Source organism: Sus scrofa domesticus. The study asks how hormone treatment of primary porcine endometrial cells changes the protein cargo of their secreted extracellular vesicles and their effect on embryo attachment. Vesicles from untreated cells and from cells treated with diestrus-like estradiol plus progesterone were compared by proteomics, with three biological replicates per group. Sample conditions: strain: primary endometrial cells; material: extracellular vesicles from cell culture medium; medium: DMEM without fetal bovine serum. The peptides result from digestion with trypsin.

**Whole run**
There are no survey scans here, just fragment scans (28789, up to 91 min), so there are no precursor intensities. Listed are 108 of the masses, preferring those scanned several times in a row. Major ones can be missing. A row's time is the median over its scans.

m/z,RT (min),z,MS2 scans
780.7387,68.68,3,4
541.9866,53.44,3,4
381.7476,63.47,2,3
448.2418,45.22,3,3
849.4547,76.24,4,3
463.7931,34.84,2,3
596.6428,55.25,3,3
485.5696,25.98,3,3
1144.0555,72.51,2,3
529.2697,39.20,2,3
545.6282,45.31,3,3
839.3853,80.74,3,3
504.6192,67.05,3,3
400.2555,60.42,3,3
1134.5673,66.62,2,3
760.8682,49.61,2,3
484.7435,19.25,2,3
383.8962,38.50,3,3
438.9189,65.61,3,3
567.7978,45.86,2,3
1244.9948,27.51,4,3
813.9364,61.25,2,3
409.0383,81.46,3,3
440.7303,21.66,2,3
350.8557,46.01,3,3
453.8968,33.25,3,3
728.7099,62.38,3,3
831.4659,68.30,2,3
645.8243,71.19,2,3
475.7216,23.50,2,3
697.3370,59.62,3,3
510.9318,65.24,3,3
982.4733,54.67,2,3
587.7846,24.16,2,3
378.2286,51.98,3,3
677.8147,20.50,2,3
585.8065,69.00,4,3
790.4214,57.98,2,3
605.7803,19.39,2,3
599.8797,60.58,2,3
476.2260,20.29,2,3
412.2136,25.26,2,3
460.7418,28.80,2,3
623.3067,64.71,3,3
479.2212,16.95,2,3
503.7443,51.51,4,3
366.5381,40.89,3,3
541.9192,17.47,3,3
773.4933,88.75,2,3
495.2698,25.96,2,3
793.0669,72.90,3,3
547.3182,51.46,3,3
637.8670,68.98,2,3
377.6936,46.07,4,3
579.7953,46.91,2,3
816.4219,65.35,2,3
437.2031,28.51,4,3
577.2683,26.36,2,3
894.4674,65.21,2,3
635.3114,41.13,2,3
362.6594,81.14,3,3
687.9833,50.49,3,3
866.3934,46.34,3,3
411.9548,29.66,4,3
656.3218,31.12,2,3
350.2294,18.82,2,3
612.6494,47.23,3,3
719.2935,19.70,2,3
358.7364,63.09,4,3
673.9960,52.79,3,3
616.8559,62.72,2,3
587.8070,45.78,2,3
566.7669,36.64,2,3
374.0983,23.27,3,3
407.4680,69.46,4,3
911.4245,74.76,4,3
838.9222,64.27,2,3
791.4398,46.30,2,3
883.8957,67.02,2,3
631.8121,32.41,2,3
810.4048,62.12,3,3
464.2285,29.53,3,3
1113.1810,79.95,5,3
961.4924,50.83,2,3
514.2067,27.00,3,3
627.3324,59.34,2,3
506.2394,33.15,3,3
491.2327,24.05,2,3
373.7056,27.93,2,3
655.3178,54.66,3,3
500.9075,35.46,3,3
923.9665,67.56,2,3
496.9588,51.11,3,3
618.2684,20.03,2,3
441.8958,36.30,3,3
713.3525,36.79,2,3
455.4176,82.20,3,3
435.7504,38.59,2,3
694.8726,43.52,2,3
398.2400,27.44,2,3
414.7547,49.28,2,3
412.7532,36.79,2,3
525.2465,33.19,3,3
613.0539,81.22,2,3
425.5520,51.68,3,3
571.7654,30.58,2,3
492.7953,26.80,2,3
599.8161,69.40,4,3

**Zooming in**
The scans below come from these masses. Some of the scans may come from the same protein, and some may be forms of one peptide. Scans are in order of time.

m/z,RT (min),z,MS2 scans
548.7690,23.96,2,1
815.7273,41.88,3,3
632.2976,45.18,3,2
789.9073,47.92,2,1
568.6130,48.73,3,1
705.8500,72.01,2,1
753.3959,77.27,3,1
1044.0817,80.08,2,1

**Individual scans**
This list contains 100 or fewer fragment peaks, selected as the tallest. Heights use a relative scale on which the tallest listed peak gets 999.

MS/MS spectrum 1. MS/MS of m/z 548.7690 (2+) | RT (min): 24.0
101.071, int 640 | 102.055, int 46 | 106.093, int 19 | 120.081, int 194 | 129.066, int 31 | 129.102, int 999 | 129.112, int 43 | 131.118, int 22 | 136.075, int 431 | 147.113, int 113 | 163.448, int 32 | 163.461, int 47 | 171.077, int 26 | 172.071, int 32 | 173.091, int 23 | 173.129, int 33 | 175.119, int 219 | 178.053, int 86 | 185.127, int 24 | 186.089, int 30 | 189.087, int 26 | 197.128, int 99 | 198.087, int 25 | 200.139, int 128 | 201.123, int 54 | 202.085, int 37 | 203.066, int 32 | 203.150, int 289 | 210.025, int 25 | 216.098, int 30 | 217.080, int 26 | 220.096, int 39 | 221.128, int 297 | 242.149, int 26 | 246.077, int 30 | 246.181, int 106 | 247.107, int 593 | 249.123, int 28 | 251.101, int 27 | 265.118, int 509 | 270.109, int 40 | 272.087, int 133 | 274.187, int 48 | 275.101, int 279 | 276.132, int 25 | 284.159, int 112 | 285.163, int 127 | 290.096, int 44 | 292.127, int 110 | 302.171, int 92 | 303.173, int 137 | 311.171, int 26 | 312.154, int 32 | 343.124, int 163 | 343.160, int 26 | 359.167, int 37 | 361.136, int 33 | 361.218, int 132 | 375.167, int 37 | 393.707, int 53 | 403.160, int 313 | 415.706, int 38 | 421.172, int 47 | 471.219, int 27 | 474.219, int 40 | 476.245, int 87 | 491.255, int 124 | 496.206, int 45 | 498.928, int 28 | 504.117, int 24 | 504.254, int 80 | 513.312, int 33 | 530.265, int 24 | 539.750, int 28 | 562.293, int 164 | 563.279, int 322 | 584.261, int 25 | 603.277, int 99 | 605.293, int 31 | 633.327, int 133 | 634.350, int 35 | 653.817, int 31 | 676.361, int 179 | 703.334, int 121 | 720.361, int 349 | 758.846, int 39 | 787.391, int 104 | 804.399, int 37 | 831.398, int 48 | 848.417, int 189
Peak assignments: 175.119 = y1 +R | 491.255 = y5 | 562.293 = y6 +A | 633.327 = y7 +A | 720.361 = y8 +S | 848.417 = y9 +Q | 249.123 = b2 +TF | 703.334 = y8-17 | 831.398 = y9-17 | 415.706 = y9-18(2+) | 359.167 = b3-18 | 221.128 = a2 | 101.071 = imm Q | 120.081 = imm F | 129.112 = imm R
Sequence: TFQSAASSAAR (90%)

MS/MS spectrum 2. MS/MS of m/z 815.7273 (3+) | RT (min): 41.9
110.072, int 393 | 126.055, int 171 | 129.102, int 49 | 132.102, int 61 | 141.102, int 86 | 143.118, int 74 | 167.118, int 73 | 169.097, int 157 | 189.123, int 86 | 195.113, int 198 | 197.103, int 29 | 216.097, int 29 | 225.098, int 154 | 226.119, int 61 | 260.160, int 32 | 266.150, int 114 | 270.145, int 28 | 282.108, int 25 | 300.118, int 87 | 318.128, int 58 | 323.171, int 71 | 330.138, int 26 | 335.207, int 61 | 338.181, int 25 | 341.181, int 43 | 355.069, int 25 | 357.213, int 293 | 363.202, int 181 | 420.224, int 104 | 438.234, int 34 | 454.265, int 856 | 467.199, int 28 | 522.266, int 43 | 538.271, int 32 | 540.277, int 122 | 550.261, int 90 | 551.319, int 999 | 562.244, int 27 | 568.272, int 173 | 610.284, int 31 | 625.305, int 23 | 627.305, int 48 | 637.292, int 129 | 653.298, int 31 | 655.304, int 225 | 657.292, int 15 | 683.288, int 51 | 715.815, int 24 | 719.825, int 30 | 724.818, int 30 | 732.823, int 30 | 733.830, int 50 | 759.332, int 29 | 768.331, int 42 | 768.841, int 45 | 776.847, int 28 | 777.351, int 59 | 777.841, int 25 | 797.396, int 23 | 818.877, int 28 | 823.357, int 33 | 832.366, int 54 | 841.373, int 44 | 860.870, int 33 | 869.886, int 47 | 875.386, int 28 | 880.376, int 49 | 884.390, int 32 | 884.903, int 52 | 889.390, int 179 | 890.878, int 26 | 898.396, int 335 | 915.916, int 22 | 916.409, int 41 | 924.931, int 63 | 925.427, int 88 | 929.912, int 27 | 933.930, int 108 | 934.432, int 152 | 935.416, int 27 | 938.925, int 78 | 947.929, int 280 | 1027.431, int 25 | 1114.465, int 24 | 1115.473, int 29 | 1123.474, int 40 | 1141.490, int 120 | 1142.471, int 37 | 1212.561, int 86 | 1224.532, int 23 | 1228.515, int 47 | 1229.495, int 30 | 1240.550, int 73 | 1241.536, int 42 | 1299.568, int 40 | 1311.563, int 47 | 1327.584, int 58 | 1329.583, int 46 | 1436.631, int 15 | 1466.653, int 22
Peak assignments: 132.102 = y1 +I | 189.123 = y2 +G | 260.160 = y3 +A | 357.213 = y4 +P | 454.265 = y5 +P | 551.319 = y6 +P | 318.128 = b3 +ETS | 568.272 = b5 +LH | 655.304 = b6 +S | 1329.583 = b13 | 1466.653 = b14 +H | 733.830 = b14(2+) | 777.351 = b15(2+) +S | 841.373 = b16(2+) +Q | 869.886 = b17(2+) +G | 898.396 = b18(2+) +G | 947.929 = b19(2+) +V | 300.118 = b3-18 | 550.261 = b5-18 | 637.292 = b6-18 | 935.416 = b9-18 | 724.818 = b14-18(2+) | 832.366 = b16-18(2+) | 889.390 = b18-18(2+) | 938.925 = b19-18(2+) | 540.277 = a5 | 627.305 = a6 | 141.102 = internal PA-28 | 167.118 = internal PP-28 | 169.097 = internal PA | 195.113 = internal PP | 197.103 = internal HS-28 | 216.097 = internal NT | 225.098 = internal HS | 226.119 = internal PAG | 266.150 = internal PPA | 323.171 = internal PPAG | 330.138 = internal SQGG | 338.181 = internal SLH | 363.202 = internal PPPA | 420.224 = internal PPPAG | 110.072 = imm H
Sequence: ETSLHSPSNTSTSHSQGGVPPPAGI (99%)

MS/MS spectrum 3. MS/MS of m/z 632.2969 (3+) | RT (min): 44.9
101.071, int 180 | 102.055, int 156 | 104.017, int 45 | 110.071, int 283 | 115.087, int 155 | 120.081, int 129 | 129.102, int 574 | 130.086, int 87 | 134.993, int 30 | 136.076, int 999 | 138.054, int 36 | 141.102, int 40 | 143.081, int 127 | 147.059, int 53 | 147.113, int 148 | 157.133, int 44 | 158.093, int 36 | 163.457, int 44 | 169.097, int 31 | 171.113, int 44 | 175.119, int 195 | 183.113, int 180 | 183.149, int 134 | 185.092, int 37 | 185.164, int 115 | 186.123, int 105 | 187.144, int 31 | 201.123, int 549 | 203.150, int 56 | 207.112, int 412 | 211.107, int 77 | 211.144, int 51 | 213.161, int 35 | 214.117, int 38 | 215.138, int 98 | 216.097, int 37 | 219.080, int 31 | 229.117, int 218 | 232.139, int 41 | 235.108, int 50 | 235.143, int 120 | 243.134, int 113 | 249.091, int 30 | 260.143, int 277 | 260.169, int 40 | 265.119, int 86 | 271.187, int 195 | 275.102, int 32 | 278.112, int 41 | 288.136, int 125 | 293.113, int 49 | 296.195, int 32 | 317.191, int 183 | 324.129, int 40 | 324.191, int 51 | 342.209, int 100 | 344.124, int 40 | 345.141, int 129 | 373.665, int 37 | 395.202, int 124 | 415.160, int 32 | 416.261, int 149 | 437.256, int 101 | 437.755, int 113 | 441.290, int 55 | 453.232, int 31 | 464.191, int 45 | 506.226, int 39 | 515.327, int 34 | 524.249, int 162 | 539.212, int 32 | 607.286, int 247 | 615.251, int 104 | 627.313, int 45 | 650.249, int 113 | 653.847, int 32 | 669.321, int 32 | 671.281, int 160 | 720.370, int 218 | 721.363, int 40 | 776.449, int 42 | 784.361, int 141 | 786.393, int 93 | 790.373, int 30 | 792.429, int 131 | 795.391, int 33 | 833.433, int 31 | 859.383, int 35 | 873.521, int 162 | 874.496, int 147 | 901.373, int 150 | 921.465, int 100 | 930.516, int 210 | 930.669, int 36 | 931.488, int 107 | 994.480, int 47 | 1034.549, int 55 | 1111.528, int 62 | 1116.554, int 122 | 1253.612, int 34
Peak assignments: 175.119 = y1 +R | 232.139 = y2 +G | 395.202 = y3 +Y | 524.249 = y4 +E | 671.281 = y5 +M(+15.99) | 784.361 = y6 +L | 235.108 = b2 +AY | 901.373 = b8 | 1111.528 = b10 +PL | 158.093 = y1-17 | 506.226 = y4-18 | 607.286 = y5-64 | 720.370 = y6-64 | 207.112 = a2 | 324.129 = internal HGE | 101.071 = imm Q | 102.055 = imm E | 110.071 = imm H | 136.076 = imm Y
Sequence: AYQSQHGEPLLM(+15.99)EYGR (99%)

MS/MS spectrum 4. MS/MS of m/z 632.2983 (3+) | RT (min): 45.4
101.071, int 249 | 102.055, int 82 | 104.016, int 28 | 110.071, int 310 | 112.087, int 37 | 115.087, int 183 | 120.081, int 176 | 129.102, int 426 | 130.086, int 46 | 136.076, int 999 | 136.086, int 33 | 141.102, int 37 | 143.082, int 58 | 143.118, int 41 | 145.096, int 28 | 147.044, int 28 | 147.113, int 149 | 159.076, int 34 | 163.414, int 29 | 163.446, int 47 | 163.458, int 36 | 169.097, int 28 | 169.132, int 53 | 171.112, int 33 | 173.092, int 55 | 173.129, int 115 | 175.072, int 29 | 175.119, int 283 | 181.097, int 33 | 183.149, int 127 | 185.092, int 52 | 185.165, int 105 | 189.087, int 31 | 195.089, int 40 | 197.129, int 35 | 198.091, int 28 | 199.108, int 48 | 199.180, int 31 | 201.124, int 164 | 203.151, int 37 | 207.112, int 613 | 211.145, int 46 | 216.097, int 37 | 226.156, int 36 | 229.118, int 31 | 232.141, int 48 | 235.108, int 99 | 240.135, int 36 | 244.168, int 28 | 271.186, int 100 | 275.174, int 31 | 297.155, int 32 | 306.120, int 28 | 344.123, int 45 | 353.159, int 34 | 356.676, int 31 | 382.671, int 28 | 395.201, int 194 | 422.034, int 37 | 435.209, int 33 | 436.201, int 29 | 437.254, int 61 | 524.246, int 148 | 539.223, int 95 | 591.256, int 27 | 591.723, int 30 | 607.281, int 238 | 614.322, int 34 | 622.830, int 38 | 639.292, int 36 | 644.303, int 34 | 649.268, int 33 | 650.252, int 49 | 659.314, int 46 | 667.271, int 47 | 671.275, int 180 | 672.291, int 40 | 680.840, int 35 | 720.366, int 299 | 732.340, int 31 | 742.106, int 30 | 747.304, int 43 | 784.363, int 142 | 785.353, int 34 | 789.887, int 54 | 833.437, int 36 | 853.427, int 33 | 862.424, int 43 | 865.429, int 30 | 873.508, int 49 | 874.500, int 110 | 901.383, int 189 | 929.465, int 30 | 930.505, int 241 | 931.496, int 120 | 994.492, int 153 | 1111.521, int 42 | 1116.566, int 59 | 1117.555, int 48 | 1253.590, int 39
Same precursor as scan 3. Shared peaks include that scan's b8, b10, y1, y2, y3, y4, y5 and y6.
Peak assignments: 175.119 = y1 +R | 232.141 = y2 +G | 395.201 = y3 +Y | 524.246 = y4 +E | 671.275 = y5 +M(+15.99) | 784.363 = y6 +L | 994.492 = y8 +PL | 659.314 = y11(2+) +HGE | 235.108 = b2 +AY | 901.383 = b8 | 1111.521 = b10 +PL | 607.281 = y5-64 | 720.366 = y6-64 | 930.505 = y8-64 | 1116.566 = y10-64 | 207.112 = a2 | 353.159 = internal SQH | 101.071 = imm Q | 102.055 = imm E | 110.071 = imm H | 112.087 = imm R-17 | 136.076 = imm Y
Sequence: AYQSQHGEPLLM(+15.99)EYGR (99%)

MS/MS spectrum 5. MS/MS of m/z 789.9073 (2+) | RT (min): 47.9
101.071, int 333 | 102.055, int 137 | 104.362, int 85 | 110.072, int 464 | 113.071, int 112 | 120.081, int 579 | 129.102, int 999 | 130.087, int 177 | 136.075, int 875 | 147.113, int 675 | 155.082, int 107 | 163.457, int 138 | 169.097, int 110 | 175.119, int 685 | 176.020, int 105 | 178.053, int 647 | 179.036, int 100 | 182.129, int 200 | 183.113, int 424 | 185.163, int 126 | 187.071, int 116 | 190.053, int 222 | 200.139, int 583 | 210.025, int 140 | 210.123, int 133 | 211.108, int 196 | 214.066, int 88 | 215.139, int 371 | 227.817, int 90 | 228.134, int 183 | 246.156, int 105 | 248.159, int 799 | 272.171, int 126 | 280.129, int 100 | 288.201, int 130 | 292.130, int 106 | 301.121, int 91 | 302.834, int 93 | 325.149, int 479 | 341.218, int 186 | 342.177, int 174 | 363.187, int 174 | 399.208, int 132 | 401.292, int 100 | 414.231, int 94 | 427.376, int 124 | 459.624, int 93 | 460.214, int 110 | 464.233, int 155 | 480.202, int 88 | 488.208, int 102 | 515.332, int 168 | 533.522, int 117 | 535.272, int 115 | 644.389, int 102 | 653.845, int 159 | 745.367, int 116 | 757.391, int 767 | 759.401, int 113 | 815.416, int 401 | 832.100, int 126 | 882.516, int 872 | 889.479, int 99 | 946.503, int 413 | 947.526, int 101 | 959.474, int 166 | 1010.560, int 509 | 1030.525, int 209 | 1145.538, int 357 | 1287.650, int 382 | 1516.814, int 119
Peak assignments: 175.119 = y1 +R | 288.201 = y2 +I | 401.292 = y3 +L | 515.332 = y4 +N | 889.479 = y7 +QM(+15.99)V | 946.503 = y8 +G | 228.134 = b2 +QV | 342.177 = b3 +N | 882.516 = y8-64 | 210.123 = b2-18 | 211.108 = b2-17 | 325.149 = b3-17 | 488.208 = b4-17 | 101.071 = a1 | 200.139 = a2 | 341.218 = internal NLI | 136.075 = imm Y
Sequence: QVNYQGQM(+15.99)VNLIR (95%)

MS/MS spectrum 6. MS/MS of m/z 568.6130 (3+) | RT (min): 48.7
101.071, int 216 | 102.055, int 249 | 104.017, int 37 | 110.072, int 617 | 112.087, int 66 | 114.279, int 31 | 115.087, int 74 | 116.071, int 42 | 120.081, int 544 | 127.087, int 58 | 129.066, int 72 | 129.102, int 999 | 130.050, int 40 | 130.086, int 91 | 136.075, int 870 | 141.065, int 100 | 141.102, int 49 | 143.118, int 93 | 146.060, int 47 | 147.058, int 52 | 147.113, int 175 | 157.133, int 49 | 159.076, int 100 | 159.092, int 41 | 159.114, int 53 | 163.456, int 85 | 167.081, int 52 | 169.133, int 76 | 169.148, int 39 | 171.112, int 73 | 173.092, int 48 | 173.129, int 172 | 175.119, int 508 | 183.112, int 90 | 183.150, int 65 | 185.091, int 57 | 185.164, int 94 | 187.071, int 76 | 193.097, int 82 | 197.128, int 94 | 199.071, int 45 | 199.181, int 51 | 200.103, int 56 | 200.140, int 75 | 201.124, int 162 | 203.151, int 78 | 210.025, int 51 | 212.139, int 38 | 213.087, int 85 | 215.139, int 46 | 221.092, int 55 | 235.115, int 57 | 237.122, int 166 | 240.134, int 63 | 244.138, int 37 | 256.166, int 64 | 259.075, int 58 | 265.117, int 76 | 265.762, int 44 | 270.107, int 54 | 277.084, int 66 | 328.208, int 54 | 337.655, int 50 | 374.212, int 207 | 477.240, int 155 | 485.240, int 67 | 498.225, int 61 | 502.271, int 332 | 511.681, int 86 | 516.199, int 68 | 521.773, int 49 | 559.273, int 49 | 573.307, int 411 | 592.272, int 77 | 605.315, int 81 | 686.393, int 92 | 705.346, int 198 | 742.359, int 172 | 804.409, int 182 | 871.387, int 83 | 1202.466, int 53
Peak assignments: 175.119 = y1 +R | 374.212 = y3 +AQ | 502.271 = y4 +Q | 573.307 = y5 +A | 686.393 = y6 +L | 742.359 = b6 | 871.387 = b7 +E | 485.240 = y4-17 | 101.071 = imm Q | 102.055 = imm E | 112.087 = imm R-17 | 120.081 = imm F | 136.075 = imm Y
Sequence: KFM(+15.99)VGYEM(+15.99)LAQAQR (99%)

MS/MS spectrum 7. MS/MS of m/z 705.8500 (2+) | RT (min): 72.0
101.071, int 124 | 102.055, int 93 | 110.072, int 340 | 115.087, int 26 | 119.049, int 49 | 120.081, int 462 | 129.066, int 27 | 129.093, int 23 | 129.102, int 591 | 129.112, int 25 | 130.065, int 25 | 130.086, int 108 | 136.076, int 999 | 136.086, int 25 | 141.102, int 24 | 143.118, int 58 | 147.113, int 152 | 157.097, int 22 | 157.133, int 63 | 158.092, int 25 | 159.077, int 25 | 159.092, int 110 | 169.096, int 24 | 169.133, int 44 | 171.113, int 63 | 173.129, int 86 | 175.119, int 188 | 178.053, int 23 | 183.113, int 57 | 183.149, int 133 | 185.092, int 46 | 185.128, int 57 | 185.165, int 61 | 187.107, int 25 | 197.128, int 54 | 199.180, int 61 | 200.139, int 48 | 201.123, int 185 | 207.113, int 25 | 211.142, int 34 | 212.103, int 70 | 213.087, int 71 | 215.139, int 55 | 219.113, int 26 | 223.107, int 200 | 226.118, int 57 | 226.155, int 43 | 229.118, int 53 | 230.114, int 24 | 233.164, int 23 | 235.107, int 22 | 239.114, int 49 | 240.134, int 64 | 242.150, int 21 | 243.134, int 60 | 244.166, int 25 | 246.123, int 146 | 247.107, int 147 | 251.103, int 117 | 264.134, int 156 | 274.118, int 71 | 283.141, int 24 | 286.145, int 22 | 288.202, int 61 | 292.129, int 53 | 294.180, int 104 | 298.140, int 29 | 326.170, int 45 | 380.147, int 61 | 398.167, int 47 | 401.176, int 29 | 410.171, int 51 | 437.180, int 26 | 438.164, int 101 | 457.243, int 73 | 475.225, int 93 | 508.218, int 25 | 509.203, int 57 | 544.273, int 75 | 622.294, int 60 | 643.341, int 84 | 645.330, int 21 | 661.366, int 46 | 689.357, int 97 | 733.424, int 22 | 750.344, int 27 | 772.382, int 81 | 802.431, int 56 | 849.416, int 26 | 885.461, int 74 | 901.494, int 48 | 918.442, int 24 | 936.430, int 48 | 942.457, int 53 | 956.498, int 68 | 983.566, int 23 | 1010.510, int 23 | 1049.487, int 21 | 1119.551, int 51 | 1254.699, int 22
Peak assignments: 147.113 = y1 +K | 294.180 = y2 +F | 457.243 = y3 +Y | 544.273 = y4 +S | 643.341 = y5 +V | 772.382 = y6 +E | 885.461 = y7 +L | 956.498 = y8 +A | 1119.551 = y9 +Y | 292.129 = b2 +QY | 129.102 = y1-18 | 130.086 = y1-17 | 274.118 = b2-18 | 437.180 = b3-18 | 438.164 = b3-17 | 508.218 = b4-18 | 509.203 = b4-17 | 622.294 = b5-17 | 750.344 = b6-18 | 849.416 = b7-18 | 936.430 = b8-18 | 101.071 = a1 | 264.134 = a2 | 398.167 = internal YYA | 102.055 = imm E | 120.081 = imm F | 136.076 = imm Y
Sequence: QYYALEVSYFK (99%)

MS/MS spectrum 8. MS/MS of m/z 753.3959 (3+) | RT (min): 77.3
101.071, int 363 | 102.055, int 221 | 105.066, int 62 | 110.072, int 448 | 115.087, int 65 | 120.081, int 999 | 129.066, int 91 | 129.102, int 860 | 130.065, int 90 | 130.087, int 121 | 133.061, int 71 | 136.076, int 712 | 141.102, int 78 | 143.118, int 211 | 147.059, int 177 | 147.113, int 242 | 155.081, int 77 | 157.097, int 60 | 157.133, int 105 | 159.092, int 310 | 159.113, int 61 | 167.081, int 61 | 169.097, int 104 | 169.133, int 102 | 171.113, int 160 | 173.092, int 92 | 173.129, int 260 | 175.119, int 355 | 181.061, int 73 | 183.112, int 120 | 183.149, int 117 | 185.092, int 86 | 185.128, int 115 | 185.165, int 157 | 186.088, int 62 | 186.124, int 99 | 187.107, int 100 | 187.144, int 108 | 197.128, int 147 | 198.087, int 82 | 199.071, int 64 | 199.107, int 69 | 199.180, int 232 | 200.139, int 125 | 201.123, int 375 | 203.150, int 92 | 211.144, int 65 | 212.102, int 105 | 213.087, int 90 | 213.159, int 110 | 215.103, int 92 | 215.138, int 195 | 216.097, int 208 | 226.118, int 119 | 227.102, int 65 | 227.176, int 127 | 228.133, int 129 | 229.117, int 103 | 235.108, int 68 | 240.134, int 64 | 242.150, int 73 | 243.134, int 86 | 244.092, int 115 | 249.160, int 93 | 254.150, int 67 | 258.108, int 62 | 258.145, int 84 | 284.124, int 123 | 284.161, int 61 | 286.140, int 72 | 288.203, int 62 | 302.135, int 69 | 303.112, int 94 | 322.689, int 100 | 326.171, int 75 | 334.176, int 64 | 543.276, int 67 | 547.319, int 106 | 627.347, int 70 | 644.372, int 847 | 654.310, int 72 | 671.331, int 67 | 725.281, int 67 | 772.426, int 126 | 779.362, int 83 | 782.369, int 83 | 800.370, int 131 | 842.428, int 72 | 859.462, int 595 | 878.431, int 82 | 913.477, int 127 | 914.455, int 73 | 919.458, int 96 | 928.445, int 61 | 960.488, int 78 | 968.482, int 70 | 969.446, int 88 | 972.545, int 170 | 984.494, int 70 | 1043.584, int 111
Peak assignments: 175.119 = y1 +R | 288.203 = y2 +L | 547.319 = y5 +GTT | 644.372 = y6 +P | 322.689 = y6(2+) | 772.426 = y7 +Q | 859.462 = y8 +S | 972.545 = y9 +L | 1043.584 = y10 +A | 171.113 = b2 +LG | 286.140 = b3 +D | 543.276 = b6 +SGI | 671.331 = b7 +Q | 800.370 = b8 +E | 186.124 = y3-18(2+) | 627.347 = y6-17 | 842.428 = y8-17 | 654.310 = b7-17 | 782.369 = b8-18 | 143.118 = a2 | 258.145 = a3 | 101.071 = imm Q | 102.055 = imm E
Sequence: LGDSGIQELC[+71.0371]QALSQPGTTLR (90%)

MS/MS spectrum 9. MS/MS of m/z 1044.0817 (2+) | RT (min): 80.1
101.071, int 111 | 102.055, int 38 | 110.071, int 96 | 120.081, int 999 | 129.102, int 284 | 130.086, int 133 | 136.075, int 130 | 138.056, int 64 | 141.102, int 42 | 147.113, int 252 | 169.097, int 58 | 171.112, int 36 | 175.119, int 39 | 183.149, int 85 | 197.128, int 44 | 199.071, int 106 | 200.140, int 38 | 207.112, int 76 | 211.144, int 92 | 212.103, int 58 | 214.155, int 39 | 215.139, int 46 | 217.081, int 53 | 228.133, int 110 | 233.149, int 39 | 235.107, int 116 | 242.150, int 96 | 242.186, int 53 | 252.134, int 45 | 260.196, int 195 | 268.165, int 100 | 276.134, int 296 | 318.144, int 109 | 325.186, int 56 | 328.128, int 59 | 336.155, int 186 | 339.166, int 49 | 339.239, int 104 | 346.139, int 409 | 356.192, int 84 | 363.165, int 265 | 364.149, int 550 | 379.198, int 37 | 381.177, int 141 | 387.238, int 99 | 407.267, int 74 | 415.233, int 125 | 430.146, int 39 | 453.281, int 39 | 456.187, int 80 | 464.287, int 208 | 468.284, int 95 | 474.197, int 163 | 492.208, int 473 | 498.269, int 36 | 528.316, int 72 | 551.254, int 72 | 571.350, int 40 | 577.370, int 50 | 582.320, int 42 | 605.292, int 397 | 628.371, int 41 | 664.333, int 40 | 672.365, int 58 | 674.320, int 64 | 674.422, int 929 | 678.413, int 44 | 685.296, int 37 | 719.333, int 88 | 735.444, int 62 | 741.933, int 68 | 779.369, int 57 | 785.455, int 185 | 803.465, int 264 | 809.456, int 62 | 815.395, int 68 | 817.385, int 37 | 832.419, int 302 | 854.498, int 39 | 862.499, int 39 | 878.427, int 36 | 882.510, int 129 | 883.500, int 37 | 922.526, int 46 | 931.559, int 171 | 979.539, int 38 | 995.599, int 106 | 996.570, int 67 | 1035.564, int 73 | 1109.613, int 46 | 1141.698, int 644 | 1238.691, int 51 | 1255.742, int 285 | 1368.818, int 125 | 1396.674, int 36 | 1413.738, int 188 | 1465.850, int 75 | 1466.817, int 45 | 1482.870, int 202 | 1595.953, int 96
Peak assignments: 147.113 = y1 +K | 260.196 = y2 +I | 407.267 = y3 +F | 464.287 = y4 +G | 577.370 = y5 +L | 674.422 = y6 +P | 803.465 = y7 +E | 931.559 = y8 +K | 1141.698 = y10 +PL | 571.350 = y10(2+) | 1255.742 = y11 +N | 628.371 = y11(2+) | 1368.818 = y12 +L | 1482.870 = y13 +N | 741.933 = y13(2+) | 1595.953 = y14 +L | 862.499 = y15(2+) +Q | 217.081 = b2 +(+42.01)-SS | 364.149 = b3 +F | 492.208 = b4 +Q | 605.292 = b5 +L | 719.333 = b6 +N | 832.419 = b7 +L | 1413.738 = b12 | 129.102 = y1-18 | 130.086 = y1-17 | 242.186 = y2-18 | 785.455 = y7-18 | 1465.850 = y13-17 | 199.071 = b2-18 | 346.139 = b3-18 | 474.197 = b4-18 | 815.395 = b7-17 | 102.055 = a1 | 336.155 = a3 | 1035.564 = prec-17(2+) | 171.112 = internal LG | 183.149 = internal PL-28 | 200.140 = internal LN-28 | 207.112 = internal SF-28 | 211.144 = internal PL | 212.103 = internal NP | 214.155 = internal QL-28 | 228.133 = internal LN | 235.107 = internal SF | 242.150 = internal QL | 268.165 = internal PLG | 276.134 = internal FQ | 325.186 = internal LNP | 339.239 = internal PLK | 356.192 = internal QLN | 363.165 = internal SFQ | 415.233 = internal PLGF | 453.281 = internal NPLK | 468.284 = internal PLKE | 528.316 = internal PLGFI | 678.413 = internal PLKEPL | 101.071 = imm Q | 120.081 = imm F
Sequence: (+42.01)-SSFQLNLNPLKEPLGFIK (99%)

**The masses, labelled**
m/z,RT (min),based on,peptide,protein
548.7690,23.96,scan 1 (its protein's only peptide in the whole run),TFQSAASSAAR,Secretory carrier-associated membrane protein (A0A8D0PDH6) (rests on one peptide)
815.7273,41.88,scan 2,ETSLHSPSNTSTSHSQGGVPPPAGI,SYPL1
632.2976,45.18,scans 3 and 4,AYQSQHGEPLLM(+15.99)EYGR,GALT
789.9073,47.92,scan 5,QVNYQGQM(+15.99)VNLIR,CAPN1
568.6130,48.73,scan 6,KFM(+15.99)VGYEM(+15.99)LAQAQR,GALT
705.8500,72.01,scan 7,QYYALEVSYFK,COP9 signalosome complex subunit 5 (A0A4X1UW46)
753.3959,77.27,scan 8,LGDSGIQELC[+71.0371]QALSQPGTTLR,RNH1
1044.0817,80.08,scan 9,(+42.01)-SSFQLNLNPLKEPLGFIK,SYPL1

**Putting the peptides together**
- Scans 2 and 9: 2 peptides of Synaptophysin like 1 (SYPL1, A0A8W4FCL5). These scans cover residues 90-107 and 305-329 of its 329 residues.
- Scans 3, 4 and 6: 2 peptides of Galactose-1-phosphate uridylyltransferase (GALT, A0A4X1UUG9). These scans cover residues 160-175 and 286-299 of its 331 residues.